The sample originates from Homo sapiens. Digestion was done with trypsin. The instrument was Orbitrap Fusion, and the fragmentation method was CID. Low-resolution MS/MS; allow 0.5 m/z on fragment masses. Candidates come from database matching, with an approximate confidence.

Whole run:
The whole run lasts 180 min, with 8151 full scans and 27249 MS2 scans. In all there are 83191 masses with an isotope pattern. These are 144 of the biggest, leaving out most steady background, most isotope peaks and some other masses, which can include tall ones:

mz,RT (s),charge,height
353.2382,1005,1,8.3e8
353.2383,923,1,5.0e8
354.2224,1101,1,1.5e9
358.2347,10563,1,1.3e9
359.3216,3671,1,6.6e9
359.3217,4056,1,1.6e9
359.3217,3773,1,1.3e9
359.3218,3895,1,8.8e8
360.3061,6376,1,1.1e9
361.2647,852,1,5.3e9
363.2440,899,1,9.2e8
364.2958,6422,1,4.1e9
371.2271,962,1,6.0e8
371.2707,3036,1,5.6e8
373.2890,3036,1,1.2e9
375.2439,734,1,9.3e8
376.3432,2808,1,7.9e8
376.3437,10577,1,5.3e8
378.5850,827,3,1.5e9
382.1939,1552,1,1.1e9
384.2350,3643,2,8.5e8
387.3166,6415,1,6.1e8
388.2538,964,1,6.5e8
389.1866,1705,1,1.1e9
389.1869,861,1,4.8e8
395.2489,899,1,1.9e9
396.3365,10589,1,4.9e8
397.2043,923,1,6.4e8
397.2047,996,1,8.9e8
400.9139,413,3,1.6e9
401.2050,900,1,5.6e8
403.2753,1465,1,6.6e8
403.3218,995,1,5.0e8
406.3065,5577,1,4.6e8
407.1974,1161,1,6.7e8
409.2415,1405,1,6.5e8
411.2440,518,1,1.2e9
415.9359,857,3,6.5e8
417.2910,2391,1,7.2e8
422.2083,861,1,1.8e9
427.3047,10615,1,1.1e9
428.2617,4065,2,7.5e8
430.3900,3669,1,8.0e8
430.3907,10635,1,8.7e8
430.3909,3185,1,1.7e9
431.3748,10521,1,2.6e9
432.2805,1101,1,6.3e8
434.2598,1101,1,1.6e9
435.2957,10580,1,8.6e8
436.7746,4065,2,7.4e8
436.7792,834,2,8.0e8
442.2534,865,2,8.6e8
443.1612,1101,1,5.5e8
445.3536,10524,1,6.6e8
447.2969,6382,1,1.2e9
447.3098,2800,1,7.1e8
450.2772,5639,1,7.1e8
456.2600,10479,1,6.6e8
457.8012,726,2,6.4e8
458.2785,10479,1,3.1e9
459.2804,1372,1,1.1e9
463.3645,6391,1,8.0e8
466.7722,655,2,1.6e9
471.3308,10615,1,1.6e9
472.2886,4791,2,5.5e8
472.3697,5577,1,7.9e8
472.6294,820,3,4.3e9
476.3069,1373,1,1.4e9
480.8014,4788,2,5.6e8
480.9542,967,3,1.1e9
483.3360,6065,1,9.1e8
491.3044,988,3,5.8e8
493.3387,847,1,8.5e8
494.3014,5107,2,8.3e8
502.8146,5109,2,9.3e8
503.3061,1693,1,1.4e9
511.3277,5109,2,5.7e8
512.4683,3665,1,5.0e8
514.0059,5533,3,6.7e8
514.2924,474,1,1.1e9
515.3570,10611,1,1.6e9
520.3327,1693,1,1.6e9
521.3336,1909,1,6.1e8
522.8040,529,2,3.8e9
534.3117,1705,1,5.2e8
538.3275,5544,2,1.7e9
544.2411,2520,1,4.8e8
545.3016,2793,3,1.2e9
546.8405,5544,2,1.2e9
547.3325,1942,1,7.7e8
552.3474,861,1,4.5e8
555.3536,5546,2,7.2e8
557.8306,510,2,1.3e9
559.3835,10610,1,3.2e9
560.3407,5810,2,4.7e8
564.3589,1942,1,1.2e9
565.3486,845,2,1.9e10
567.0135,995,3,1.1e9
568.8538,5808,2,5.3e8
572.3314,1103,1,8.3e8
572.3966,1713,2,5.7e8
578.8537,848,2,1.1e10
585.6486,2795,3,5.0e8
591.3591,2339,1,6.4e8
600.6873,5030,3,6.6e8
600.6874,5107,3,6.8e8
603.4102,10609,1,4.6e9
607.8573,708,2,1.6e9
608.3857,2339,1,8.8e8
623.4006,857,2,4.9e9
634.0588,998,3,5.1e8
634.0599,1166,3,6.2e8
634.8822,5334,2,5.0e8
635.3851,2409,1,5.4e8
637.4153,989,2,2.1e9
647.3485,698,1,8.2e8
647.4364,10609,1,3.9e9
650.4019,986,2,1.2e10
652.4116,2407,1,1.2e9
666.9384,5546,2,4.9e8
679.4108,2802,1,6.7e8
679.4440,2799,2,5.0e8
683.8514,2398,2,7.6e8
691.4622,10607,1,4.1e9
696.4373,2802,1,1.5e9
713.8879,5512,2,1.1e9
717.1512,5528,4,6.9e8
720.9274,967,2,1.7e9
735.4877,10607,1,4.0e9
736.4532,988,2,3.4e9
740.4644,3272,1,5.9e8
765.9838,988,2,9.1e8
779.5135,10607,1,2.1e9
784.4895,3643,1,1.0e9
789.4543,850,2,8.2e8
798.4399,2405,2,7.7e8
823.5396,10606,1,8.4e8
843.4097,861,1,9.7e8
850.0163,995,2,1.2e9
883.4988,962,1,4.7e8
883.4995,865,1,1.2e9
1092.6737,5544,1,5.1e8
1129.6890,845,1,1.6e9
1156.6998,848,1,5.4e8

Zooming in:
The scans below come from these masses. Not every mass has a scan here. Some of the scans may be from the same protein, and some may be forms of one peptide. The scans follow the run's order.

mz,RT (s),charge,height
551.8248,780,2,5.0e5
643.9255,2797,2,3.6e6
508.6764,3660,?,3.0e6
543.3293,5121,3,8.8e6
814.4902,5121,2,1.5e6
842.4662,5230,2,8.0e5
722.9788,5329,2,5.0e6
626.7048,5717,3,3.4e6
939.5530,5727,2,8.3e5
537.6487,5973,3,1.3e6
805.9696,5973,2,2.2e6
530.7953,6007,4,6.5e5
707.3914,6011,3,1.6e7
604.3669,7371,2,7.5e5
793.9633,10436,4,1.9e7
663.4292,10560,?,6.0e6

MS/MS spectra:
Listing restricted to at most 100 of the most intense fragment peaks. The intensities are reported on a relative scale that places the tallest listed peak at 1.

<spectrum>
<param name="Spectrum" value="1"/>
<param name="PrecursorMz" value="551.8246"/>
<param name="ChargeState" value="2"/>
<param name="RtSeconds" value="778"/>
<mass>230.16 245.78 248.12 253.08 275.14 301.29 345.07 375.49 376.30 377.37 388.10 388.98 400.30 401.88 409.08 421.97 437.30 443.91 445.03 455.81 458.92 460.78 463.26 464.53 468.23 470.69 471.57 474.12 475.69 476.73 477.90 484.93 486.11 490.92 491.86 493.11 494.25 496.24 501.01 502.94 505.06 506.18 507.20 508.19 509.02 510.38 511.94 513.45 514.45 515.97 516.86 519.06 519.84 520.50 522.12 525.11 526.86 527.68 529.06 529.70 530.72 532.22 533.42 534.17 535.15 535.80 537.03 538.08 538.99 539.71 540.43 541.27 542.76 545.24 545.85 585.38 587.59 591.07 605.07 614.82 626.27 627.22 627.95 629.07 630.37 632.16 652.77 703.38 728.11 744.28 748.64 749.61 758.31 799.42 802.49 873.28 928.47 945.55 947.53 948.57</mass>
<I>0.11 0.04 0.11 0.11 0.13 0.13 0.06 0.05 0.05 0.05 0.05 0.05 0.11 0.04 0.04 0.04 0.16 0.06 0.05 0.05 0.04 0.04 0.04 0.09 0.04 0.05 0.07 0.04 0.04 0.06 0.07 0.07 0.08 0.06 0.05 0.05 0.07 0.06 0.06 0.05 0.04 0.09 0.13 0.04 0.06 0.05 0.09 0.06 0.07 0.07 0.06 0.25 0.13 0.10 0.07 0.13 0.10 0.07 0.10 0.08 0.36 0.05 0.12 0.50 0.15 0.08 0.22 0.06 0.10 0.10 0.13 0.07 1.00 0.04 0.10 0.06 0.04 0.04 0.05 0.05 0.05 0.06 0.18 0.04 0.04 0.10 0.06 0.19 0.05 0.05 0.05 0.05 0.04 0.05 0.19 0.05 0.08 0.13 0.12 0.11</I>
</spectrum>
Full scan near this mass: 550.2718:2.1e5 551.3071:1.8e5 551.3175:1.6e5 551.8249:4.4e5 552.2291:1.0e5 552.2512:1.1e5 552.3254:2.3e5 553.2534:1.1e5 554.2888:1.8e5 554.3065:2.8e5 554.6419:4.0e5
Identified fragments:
| m/z | ion |
|---|---|
| 703.38 | y6 |
| 802.49 | y7 +V |
| 301.29 | b1 +[TMT6plex]-A |
| 400.30 | b2 +V |
| 928.47 | b7 |
| 542.76 | p-H2O^2 |
Candidates:
  [TMT6plex]-AVAASK[Acetyl]ER (0.95)
Source protein: Histone H1.4 (H1-4, P10412) (or a close relative)

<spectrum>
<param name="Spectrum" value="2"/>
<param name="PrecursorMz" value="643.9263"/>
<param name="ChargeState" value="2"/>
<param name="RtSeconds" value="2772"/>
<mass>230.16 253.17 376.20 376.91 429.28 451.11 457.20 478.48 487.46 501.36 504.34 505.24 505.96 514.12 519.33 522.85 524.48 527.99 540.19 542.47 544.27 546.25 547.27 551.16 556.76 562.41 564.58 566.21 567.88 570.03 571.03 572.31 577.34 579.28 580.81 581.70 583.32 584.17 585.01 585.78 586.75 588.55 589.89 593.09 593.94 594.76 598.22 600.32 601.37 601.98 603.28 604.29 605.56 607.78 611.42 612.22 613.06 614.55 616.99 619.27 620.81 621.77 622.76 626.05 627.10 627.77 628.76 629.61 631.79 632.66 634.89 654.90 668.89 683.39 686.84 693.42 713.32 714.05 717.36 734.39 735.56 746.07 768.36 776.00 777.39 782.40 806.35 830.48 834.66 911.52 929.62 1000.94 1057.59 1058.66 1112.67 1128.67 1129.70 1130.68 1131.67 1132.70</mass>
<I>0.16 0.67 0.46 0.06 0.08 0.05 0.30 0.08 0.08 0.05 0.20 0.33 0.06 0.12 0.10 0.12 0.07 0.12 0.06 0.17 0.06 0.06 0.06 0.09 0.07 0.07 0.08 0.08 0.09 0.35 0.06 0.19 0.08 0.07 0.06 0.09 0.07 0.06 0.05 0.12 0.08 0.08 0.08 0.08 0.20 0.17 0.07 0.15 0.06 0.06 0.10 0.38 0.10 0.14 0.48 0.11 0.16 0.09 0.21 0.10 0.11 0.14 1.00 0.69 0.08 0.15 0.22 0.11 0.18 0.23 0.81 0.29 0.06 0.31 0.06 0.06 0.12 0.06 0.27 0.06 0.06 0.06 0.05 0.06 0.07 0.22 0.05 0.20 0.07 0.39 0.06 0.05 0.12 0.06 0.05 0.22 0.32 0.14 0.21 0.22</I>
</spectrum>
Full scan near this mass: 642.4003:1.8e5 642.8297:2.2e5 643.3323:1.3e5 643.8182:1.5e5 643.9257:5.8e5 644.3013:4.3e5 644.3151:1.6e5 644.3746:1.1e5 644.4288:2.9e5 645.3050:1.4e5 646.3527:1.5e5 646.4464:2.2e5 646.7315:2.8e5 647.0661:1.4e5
Identified fragments:
| m/z | ion |
|---|---|
| 376.20 | y1 +K[TMT6plex] |
| 505.24 | y2 +E |
| 604.29 | y3 +V |
| 717.36 | y4 +L |
| 830.48 | y5 +L |
| 457.20 | b2 +[TMT6plex]-GK[Acetyl] |
| 683.39 | b4 +LL |
| 782.40 | b5 +V |
| 911.52 | b6 +E |
| 429.28 | a2 |
| 634.89 | p-H2O^2 |
Candidates:
  [TMT6plex]-GK[Acetyl]LLVEK[TMT6plex] (0.50)
  [TMT6plex]-GK[Acetyl]ILVEK[TMT6plex] (0.50)
Source protein: Protein DBF4 homolog A (DBF4, Q9UBU7) (or a close relative)

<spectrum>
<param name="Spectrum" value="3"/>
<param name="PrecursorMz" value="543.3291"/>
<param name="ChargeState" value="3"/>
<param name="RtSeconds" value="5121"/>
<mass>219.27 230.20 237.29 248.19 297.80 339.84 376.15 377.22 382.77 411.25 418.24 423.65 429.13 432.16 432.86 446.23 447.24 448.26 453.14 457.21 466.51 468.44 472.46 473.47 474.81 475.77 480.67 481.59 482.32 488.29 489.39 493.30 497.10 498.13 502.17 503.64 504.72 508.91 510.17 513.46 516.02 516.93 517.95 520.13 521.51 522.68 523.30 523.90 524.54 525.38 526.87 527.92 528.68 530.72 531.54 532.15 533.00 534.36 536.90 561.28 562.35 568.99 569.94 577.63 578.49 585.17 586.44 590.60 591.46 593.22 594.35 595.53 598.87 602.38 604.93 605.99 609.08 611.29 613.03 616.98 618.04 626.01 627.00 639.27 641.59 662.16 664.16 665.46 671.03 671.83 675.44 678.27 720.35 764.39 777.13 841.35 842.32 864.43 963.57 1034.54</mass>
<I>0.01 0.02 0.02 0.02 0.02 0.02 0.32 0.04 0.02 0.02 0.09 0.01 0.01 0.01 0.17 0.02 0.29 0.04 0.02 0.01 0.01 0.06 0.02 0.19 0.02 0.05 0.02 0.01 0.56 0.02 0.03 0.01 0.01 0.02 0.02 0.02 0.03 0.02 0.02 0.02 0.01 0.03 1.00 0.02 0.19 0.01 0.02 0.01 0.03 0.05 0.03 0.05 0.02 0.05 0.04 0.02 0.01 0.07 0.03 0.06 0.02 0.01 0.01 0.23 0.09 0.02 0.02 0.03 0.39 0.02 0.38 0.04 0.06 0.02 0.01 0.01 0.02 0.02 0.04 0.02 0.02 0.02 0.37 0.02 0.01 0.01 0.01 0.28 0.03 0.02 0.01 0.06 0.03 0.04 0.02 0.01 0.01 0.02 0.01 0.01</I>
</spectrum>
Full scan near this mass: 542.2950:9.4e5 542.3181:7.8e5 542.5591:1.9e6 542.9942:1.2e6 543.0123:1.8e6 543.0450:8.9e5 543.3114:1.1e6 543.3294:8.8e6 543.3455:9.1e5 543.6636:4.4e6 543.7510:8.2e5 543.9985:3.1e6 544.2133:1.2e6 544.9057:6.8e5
Identified fragments:
| m/z | ion |
|---|---|
| 376.15 | y1 +K[TMT6plex] |
| 447.24 | y2 +A |
| 594.35 | y3 +F |
| 665.46 | y4 +A |
| 764.39 | y5 +V |
| 382.77 | y5^2 |
| 475.77 | y6^2 +W |
| 678.27 | b4 |
| 864.43 | b5 +W |
| 432.86 | b5^2 |
| 482.32 | b6^2 +V |
| 517.95 | b7^2 +A |
| 591.46 | b8^2 +F |
| 627.00 | b9^2 +A |
| 446.23 | b2-H2O |
| 473.47 | b6-H2O^2 |
| 377.22 | y1 isotope |
| 448.26 | y2 isotope |
| 595.53 | y3 isotope |
Candidates:
  [TMT6plex]-PHTLWVAFAK[TMT6plex] (0.99)
Source protein: Pre-mRNA-splicing factor SYF1 (XAB2, Q9HCS7)

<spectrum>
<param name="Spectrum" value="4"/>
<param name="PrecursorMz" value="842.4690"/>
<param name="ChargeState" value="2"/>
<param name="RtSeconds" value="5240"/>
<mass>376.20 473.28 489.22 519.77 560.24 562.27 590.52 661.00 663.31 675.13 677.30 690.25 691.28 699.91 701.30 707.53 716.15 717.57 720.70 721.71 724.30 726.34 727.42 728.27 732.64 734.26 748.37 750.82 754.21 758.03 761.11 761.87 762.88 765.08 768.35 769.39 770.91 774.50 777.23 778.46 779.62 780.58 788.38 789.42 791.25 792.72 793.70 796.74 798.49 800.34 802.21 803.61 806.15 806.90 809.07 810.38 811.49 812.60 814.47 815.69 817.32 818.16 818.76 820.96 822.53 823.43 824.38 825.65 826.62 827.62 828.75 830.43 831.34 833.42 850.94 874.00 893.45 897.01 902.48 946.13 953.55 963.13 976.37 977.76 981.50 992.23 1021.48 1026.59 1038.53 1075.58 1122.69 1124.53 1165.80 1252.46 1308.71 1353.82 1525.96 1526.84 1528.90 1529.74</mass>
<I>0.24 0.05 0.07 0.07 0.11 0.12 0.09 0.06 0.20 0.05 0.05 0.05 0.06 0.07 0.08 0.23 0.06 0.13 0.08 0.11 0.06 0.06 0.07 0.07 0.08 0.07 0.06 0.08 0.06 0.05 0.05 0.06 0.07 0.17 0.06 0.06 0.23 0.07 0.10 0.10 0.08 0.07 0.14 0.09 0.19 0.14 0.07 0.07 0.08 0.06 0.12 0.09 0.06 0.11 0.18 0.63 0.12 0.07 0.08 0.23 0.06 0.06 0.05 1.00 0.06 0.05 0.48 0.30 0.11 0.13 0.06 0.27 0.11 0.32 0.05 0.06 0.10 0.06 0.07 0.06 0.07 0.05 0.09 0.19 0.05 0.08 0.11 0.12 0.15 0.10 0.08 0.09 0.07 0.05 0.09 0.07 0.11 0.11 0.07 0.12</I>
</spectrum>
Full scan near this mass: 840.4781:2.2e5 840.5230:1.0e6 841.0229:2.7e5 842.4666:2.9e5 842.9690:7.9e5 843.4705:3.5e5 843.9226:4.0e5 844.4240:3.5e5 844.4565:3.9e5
Identified fragments:
| m/z | ion |
|---|---|
| 376.20 | y1 +K[TMT6plex] |
| 562.27 | y2 +W |
| 663.31 | y3 +T |
| 791.25 | y4 +Q |
| 1124.53 | y6 +FW |
| 1252.46 | y8 +GA |
| 677.30 | y9^2 +T |
| 489.22 | b3 +[TMT6plex]-TTG |
| 560.24 | b4 +A |
| 707.53 | b5 +F |
| 893.45 | b6 +W |
| 1021.48 | b7 +Q |
| 1122.69 | b8 +T |
| 1308.71 | b9 +W |
| 833.42 | p-H2O^2 |
Candidates:
  [TMT6plex]-TTGAFWQTWK[TMT6plex] (0.99)
Source protein: Pre-mRNA-splicing factor SYF1 (XAB2, Q9HCS7)

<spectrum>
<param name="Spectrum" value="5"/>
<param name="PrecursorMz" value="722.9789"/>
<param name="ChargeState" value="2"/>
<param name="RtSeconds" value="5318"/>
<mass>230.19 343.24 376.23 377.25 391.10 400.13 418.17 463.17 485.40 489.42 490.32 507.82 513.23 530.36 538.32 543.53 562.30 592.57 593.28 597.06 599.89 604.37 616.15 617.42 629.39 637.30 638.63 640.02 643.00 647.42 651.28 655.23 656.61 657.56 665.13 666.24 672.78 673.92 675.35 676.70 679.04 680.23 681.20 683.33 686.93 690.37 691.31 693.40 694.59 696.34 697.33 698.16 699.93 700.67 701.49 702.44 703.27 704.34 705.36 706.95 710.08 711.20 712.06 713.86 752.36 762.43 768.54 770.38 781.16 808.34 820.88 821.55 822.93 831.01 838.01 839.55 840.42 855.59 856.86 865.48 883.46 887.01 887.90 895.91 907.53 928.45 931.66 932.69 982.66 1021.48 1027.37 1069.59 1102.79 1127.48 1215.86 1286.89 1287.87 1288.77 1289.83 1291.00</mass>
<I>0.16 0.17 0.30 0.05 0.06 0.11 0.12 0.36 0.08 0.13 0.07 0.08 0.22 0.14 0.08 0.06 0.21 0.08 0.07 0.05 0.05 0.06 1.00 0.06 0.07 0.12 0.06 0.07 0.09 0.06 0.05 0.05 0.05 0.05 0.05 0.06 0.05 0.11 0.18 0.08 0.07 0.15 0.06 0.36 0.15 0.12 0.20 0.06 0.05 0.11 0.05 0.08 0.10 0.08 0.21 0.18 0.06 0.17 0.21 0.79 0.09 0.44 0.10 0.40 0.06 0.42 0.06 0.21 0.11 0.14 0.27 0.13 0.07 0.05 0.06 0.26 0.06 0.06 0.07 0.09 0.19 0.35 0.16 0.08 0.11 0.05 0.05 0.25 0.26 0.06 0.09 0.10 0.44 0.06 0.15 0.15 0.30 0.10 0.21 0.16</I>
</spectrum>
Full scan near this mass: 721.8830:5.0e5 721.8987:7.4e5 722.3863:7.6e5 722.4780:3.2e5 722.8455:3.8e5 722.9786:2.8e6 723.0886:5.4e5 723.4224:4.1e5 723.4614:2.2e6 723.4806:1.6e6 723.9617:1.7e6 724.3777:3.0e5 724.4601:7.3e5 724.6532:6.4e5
Identified fragments:
| m/z | ion |
|---|---|
| 376.23 | y1 +K[TMT6plex] |
| 463.17 | y2 +S |
| 562.30 | y3 +V |
| 675.35 | y4 +L |
| 762.43 | y5 +S |
| 1102.79 | y8 +GLK[Acetyl] |
| 343.24 | b1 +[TMT6plex]-L |
| 400.13 | b2 +G |
| 513.23 | b3 +L |
| 683.33 | b4 +K[Acetyl] |
| 770.38 | b5 +S |
| 883.46 | b6 +L |
| 982.66 | b7 +V |
| 1069.59 | b8 +S |
| 752.36 | b5-H2O |
| 865.48 | b6-H2O |
| 485.40 | a3 |
| 855.59 | a6 |
| 713.86 | p-H2O^2 |
| 377.25 | y1 isotope |
Candidates:
  [TMT6plex]-LGLK[Acetyl]SLVSK[TMT6plex] (0.80)
  [TMT6plex]-LGIK[Acetyl]SLVSK[TMT6plex] (0.15)
Source protein: Histone H1.4 (H1-4, P10412) (or a close relative)

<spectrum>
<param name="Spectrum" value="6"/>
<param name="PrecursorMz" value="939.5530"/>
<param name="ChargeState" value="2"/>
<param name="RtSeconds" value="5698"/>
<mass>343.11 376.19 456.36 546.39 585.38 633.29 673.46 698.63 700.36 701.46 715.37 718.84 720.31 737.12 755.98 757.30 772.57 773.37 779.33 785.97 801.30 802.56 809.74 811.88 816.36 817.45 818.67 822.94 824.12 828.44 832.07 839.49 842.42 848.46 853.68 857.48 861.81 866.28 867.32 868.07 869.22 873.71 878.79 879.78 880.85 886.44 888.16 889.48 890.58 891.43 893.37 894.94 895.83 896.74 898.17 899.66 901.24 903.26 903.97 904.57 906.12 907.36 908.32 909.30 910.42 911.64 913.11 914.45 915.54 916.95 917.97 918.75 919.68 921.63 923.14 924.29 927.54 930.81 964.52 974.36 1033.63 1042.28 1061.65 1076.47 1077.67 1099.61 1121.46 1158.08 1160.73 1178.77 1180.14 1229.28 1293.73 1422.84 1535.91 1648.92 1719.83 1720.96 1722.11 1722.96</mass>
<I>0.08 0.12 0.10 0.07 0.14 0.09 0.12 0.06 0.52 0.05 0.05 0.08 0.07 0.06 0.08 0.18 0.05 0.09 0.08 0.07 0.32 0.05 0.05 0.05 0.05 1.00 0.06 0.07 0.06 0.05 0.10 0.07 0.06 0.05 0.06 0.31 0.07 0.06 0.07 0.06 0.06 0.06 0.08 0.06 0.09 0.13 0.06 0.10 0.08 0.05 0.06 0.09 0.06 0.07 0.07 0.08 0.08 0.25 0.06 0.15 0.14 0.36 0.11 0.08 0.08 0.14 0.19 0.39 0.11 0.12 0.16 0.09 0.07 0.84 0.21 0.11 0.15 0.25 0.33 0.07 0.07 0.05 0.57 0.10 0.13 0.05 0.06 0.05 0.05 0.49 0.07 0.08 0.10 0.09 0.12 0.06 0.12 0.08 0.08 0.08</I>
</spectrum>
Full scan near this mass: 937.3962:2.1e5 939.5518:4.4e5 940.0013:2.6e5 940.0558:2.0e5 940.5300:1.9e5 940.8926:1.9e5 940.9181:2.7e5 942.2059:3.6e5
Identified fragments:
| m/z | ion |
|---|---|
| 376.19 | y1 +K[TMT6plex] |
| 546.39 | y2 +K[Acetyl] |
| 633.29 | y3 +S |
| 720.31 | y4 +S |
| 817.45 | y5 +P |
| 964.52 | y6 +F |
| 1077.67 | y7 +L |
| 1178.77 | y8 +T |
| 1293.73 | y9 +D |
| 1422.84 | y10 +E |
| 1535.91 | y11 +L |
| 343.11 | b1 +[TMT6plex]-L |
| 456.36 | b2 +L |
| 585.38 | b3 +E |
| 700.36 | b4 +D |
| 801.30 | b5 +T |
| 914.45 | b6 +L |
| 1061.65 | b7 +F |
| 1160.73 | y8-H2O |
| 773.37 | a5 |
| 1033.63 | a7 |
| 930.81 | p-H2O^2 |
| 701.46 | b4 isotope |
| 915.54 | b6 isotope |
Candidates:
  [TMT6plex]-LLEDTLFPSSK[Acetyl]K[TMT6plex] (0.99)
Source protein: Chromosome alignment-maintaining phosphoprotein 1 (CHAMP1, Q96JM3)

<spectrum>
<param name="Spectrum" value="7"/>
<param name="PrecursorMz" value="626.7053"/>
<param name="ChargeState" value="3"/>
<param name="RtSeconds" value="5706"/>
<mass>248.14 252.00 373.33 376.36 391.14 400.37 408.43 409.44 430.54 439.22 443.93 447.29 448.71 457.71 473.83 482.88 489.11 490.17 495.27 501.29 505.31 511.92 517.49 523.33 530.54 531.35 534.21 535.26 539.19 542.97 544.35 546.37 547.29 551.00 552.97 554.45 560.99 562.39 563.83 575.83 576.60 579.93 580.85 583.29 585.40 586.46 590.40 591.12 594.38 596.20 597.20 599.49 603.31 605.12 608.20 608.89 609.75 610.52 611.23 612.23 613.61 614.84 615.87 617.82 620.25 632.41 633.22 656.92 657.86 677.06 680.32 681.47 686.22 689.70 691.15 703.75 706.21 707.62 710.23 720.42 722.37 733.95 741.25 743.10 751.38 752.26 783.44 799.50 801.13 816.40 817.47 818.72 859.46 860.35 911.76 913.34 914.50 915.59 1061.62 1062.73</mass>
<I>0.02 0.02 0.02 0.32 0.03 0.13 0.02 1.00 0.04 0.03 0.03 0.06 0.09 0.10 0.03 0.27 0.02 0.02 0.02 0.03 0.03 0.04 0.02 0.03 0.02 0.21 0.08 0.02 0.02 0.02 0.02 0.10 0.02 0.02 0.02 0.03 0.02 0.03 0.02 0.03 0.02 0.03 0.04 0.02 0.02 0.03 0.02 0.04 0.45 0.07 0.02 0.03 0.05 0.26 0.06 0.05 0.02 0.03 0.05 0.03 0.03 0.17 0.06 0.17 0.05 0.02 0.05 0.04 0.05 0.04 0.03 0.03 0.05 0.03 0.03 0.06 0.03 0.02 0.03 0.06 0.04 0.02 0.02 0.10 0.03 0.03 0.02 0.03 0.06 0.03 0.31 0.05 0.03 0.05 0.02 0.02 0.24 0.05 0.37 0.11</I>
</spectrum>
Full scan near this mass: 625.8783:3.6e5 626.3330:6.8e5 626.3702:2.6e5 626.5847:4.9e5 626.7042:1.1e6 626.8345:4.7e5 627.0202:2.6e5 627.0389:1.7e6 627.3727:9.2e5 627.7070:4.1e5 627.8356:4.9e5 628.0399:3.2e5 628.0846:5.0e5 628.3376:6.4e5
Same neutral mass as scan 6, in a different charge state and at about the same time. The peaks in common include that scan's b3, b6, b7, y1, y2, y4 and y5.
Identified fragments:
| m/z | ion |
|---|---|
| 376.36 | y1 +K[TMT6plex] |
| 546.37 | y2 +K[Acetyl] |
| 720.42 | y4 +SS |
| 817.47 | y5 +P |
| 409.44 | y5^2 |
| 482.88 | y6^2 +F |
| 585.40 | b3 +[TMT6plex]-LLE |
| 914.50 | b6 +DTL |
| 457.71 | b6^2 |
| 1061.62 | b7 +F |
| 531.35 | b7^2 |
| 799.50 | y5-H2O |
| 783.44 | b5-H2O |
| 448.71 | b6-H2O^2 |
| 743.10 | b11-H2O^2 |
| 614.84 | b9-H2O^2 or b9-NH3^2 |
| 547.29 | y2 isotope |
| 915.59 | b6 isotope |
| 1062.73 | b7 isotope |
Candidates:
  [TMT6plex]-LLEDTLFPSSK[Acetyl]K[TMT6plex] (0.99)
Source protein: Chromosome alignment-maintaining phosphoprotein 1 (CHAMP1, Q96JM3)

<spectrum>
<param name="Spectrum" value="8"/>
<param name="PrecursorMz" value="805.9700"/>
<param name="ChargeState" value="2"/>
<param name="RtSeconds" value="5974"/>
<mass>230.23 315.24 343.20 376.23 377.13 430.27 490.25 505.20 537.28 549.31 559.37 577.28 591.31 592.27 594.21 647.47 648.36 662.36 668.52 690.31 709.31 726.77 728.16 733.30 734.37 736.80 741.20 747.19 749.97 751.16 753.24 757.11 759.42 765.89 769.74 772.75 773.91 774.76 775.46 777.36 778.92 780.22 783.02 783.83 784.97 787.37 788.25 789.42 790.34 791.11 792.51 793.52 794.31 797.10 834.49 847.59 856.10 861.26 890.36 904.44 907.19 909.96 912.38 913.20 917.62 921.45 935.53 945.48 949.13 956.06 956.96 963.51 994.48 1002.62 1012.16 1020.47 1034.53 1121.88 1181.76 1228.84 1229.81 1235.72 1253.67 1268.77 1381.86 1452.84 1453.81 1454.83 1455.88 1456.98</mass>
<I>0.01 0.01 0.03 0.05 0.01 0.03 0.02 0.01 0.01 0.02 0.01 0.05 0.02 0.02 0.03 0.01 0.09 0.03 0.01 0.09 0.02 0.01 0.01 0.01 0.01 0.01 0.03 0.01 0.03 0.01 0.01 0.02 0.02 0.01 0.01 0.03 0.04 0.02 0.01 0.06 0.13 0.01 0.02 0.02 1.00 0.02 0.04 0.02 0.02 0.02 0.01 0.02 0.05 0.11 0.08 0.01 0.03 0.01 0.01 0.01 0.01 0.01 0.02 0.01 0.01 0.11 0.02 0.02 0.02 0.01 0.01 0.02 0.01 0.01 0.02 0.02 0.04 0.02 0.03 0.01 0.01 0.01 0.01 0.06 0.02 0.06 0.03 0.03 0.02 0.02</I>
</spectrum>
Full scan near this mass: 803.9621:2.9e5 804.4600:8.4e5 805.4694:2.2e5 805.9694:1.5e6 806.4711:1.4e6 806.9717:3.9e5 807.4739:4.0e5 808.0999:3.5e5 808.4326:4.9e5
Identified fragments:
| m/z | ion |
|---|---|
| 376.23 | y1 +K[TMT6plex] |
| 490.25 | y2 +N |
| 648.36 | y4 +GT |
| 834.49 | y5 +W |
| 921.45 | y6 +S |
| 1034.53 | y7 +L |
| 1268.77 | y9 +SF |
| 343.20 | b1 +[TMT6plex]-L |
| 430.27 | b2 +S |
| 577.28 | b3 +F |
| 690.31 | b4 +L |
| 777.36 | b5 +S |
| 963.51 | b6 +W |
| 1020.47 | b7 +G |
| 759.42 | b5-H2O |
| 945.48 | b6-H2O |
| 662.36 | a4 |
| 797.10 | p-H2O^2 |
| 377.13 | y1 isotope |
Candidates:
  [TMT6plex]-LSFLSWGTNK[TMT6plex] (0.99)
Source protein: Putative rhophilin-2-like protein RHPN2P1 (RHPN2P1, A8MT19) (or a close relative)

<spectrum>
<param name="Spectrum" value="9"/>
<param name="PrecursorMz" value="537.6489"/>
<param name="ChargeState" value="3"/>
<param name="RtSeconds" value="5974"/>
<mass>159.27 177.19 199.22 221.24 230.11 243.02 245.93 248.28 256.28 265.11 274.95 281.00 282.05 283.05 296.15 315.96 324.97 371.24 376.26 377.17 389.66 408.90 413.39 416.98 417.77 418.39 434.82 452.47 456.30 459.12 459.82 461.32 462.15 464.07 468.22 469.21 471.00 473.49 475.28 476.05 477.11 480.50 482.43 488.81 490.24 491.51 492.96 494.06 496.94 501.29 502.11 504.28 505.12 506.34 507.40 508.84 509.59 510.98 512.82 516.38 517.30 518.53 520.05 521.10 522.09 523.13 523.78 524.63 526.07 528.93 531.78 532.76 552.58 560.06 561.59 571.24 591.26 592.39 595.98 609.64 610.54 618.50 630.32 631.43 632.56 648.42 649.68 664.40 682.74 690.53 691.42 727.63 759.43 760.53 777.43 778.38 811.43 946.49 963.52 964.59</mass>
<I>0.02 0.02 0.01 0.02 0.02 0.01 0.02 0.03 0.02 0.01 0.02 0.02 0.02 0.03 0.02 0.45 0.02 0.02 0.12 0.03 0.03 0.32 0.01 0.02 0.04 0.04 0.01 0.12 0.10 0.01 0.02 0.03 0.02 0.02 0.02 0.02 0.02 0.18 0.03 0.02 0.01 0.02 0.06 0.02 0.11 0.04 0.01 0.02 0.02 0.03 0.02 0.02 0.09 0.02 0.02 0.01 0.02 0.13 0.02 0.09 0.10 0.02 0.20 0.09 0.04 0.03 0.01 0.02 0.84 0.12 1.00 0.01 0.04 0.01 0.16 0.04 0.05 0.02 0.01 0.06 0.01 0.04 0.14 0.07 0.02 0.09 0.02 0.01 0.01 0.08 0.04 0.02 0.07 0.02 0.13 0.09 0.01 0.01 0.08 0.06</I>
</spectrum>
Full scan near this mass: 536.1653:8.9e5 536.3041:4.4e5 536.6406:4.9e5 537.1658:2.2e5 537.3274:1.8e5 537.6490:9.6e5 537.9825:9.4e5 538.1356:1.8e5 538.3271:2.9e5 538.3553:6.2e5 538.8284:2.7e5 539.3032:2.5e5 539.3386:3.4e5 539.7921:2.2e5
The same neutral mass as scan 8, in a different charge state and at about the same time. Recurring here: scan 8's b4, b5, b6, y1, y2 and y4.
Identified fragments:
| m/z | ion |
|---|---|
| 376.26 | y1 +K[TMT6plex] |
| 490.24 | y2 +N |
| 296.15 | y3^2 +T |
| 648.42 | y4 +G |
| 417.77 | y5^2 +W |
| 461.32 | y6^2 +S |
| 690.53 | b4 |
| 777.43 | b5 +S |
| 963.52 | b6 +W |
| 482.43 | b6^2 |
| 510.98 | b7^2 +G |
| 561.59 | b8^2 +T |
| 618.50 | b9^2 +N |
| 630.32 | y4-H2O |
| 408.90 | y5-H2O^2 |
| 452.47 | y6-H2O^2 |
| 759.43 | b5-H2O |
| 473.49 | b6-H2O^2 |
| 531.78 | p-H2O^3 |
| 377.17 | y1 isotope |
| 691.42 | b4 isotope |
| 760.53 | b5-H2O isotope |
| 964.59 | b6 isotope |
Candidates:
  [TMT6plex]-LSFLSWGTNK[TMT6plex] (0.99)
Source protein: Putative rhophilin-2-like protein RHPN2P1 (RHPN2P1, A8MT19) (or a close relative)

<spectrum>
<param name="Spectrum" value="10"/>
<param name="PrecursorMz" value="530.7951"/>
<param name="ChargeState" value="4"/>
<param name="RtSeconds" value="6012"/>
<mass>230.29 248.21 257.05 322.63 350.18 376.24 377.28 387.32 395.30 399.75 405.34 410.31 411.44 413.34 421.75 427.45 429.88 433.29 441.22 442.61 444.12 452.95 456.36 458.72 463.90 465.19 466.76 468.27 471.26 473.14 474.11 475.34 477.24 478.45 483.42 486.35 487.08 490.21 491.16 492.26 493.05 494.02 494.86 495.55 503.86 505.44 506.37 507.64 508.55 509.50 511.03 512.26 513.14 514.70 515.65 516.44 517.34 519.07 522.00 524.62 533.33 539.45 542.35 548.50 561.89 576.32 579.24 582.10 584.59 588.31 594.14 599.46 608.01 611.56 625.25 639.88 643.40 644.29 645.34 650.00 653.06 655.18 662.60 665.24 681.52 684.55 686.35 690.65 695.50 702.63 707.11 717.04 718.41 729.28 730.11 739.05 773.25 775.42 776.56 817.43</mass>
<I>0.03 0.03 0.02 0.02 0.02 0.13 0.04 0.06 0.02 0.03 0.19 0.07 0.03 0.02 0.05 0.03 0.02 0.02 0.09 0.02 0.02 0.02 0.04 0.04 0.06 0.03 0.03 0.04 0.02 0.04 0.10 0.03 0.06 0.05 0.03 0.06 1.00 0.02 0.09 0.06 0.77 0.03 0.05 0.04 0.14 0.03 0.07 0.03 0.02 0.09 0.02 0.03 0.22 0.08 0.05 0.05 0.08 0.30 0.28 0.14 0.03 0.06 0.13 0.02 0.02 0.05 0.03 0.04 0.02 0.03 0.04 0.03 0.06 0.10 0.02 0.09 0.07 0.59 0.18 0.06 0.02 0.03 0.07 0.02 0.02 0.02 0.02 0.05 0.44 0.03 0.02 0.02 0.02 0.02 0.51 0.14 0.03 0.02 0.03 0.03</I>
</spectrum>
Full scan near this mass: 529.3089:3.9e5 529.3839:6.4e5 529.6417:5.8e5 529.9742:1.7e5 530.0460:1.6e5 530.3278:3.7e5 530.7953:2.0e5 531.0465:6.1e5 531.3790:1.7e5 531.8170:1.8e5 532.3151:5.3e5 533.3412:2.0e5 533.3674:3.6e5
Identified fragments:
| m/z | ion |
|---|---|
| 376.24 | y1 +K[TMT6plex] |
| 611.56 | y7^2 |
| 639.88 | y8^2 +G |
| 739.05 | y10^2 +PT |
| 493.05 | y10^3 |
| 474.11 | b2 +[TMT6plex]-ED |
| 644.29 | b4 +GL |
| 441.22 | b7-H2O^2 |
| 513.14 | y2 or b3-H2O |
| 377.28 | y1 isotope |
| 645.34 | b4 isotope |
Candidates:
  [TMT6plex]-EDGLPTGYLFVWHK[TMT6plex] (0.99)
Source protein: Peptidyl-prolyl cis-trans isomerase FKBP10 (FKBP10, Q96AY3)

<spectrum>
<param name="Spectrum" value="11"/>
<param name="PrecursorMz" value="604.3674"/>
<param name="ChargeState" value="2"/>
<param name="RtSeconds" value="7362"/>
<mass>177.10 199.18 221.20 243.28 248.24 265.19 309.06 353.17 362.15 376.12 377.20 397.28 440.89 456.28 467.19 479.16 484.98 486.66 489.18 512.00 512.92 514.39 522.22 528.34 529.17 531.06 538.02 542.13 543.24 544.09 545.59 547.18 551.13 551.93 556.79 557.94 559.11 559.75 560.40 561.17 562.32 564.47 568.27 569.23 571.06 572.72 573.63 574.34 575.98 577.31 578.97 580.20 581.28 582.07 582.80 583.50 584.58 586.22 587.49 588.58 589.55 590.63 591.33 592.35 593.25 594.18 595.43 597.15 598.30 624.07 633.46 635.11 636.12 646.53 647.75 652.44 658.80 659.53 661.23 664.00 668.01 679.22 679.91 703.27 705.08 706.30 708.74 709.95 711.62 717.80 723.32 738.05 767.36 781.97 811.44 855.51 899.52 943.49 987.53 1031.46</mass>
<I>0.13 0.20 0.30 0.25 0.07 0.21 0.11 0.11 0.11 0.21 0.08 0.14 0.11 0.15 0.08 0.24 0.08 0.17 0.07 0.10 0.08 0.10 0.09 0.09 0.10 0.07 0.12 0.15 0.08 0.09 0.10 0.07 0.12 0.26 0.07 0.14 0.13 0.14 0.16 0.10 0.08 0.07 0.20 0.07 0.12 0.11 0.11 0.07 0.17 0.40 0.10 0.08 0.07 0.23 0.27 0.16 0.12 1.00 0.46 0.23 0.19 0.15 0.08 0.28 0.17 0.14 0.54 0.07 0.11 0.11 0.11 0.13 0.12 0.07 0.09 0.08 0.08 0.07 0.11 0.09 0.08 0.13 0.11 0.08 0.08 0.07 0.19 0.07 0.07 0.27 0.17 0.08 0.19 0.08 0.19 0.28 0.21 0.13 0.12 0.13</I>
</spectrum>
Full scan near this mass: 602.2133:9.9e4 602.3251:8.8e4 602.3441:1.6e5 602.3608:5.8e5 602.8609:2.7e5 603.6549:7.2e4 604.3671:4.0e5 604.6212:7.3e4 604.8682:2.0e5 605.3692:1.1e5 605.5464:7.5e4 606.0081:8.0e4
Identified fragments: -
Candidates: no reliable match

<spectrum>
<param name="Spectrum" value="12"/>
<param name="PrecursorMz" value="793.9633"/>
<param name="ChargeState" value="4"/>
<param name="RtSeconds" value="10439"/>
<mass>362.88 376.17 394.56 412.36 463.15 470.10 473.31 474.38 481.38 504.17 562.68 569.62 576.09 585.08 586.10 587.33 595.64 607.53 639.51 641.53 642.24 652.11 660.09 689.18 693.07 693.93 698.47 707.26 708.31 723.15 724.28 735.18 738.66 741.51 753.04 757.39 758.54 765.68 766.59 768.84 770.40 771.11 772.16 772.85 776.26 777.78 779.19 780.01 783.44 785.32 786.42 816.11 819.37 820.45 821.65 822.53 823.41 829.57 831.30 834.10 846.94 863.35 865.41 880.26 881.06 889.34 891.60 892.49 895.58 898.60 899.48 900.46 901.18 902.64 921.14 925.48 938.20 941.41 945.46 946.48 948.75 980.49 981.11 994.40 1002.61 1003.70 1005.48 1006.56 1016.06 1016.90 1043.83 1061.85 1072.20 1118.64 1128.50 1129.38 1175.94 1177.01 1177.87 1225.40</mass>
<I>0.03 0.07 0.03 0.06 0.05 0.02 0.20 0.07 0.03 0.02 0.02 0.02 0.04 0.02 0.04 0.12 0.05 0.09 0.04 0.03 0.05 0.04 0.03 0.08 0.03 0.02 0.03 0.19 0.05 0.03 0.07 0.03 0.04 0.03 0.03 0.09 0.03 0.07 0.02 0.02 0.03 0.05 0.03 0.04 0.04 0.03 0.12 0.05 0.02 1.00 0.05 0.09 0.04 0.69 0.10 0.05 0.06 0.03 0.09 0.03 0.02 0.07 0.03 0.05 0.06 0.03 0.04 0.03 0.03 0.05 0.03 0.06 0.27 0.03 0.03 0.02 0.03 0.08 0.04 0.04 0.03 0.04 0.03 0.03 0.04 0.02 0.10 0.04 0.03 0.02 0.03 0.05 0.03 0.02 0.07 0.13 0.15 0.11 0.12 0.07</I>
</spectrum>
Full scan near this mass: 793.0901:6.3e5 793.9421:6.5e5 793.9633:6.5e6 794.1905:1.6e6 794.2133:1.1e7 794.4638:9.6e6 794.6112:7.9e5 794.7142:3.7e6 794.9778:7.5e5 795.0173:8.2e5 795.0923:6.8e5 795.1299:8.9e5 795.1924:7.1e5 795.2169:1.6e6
Identified fragments:
| m/z | ion |
|---|---|
| 376.17 | y1 +K[TMT6plex] |
| 473.31 | y2 +P |
| 587.33 | y3 +N |
| 724.28 | y4 +H |
| 823.41 | y5 +V |
| 831.30 | y12^2 |
| 1016.06 | y16^2 |
| 785.32 | y19^3 +PPQ |
| 820.45 | b6 |
| 607.53 | b10^2 |
| 1005.48 | b17^2 |
| 1175.94 | b20^2 +LID |
| 707.26 | b5 or b12^2 |
| 757.39 | y11^2 or b13^2 |
| 474.38 | y2 isotope |
| 821.65 | b6 isotope |
Candidates:
  [TMT6plex]-GYGTVIPPQASLVFHVLLIDVHNPK[TMT6plex] (0.99)
Source protein: Peptidyl-prolyl cis-trans isomerase FKBP10 (FKBP10, Q96AY3)

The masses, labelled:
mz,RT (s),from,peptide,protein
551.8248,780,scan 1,[TMT6plex]-AVAASK[Acetyl]ER,H1-4 (or a close relative)
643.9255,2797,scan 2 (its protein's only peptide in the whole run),[TMT6plex]-GK[Acetyl]LLVEK[TMT6plex] (I or L uncertain),DBF4 (or a close relative) (rests on one peptide)
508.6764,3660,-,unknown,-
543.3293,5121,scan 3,[TMT6plex]-PHTLWVAFAK[TMT6plex],XAB2
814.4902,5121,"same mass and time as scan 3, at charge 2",[TMT6plex]-PHTLWVAFAK[TMT6plex],XAB2
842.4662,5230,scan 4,[TMT6plex]-TTGAFWQTWK[TMT6plex],XAB2
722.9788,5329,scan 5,[TMT6plex]-LGLK[Acetyl]SLVSK[TMT6plex] (I or L uncertain),H1-4 (or a close relative)
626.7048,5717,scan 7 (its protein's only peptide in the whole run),[TMT6plex]-LLEDTLFPSSK[Acetyl]K[TMT6plex],CHAMP1 (rests on one peptide)
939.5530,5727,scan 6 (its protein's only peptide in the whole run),[TMT6plex]-LLEDTLFPSSK[Acetyl]K[TMT6plex],CHAMP1 (rests on one peptide)
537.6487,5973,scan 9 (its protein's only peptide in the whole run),[TMT6plex]-LSFLSWGTNK[TMT6plex],RHPN2P1 (or a close relative) (rests on one peptide)
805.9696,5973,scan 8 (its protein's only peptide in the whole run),[TMT6plex]-LSFLSWGTNK[TMT6plex],RHPN2P1 (or a close relative) (rests on one peptide)
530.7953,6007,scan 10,[TMT6plex]-EDGLPTGYLFVWHK[TMT6plex],FKBP10
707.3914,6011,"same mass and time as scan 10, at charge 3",[TMT6plex]-EDGLPTGYLFVWHK[TMT6plex],FKBP10
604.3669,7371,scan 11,unknown,-
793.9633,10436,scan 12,[TMT6plex]-GYGTVIPPQASLVFHVLLIDVHNPK[TMT6plex],FKBP10
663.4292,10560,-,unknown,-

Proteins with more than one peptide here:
- Scans 1 and 5: 2 peptides of Histone H1.4 (H1-4, P10412). These scans cover residues 47-54 and 82-90 of its 219 residues. Each could also come from a close relative.
- Scans 3 and 4: 2 peptides of Pre-mRNA-splicing factor SYF1 (XAB2, Q9HCS7). These scans cover residues 394-403 and 699-708 of its 855 residues.
- Scans 10 and 12: 2 peptides of Peptidyl-prolyl cis-trans isomerase FKBP10 (FKBP10, Q96AY3). These scans cover residues 241-265 and 486-499 of its 582 residues.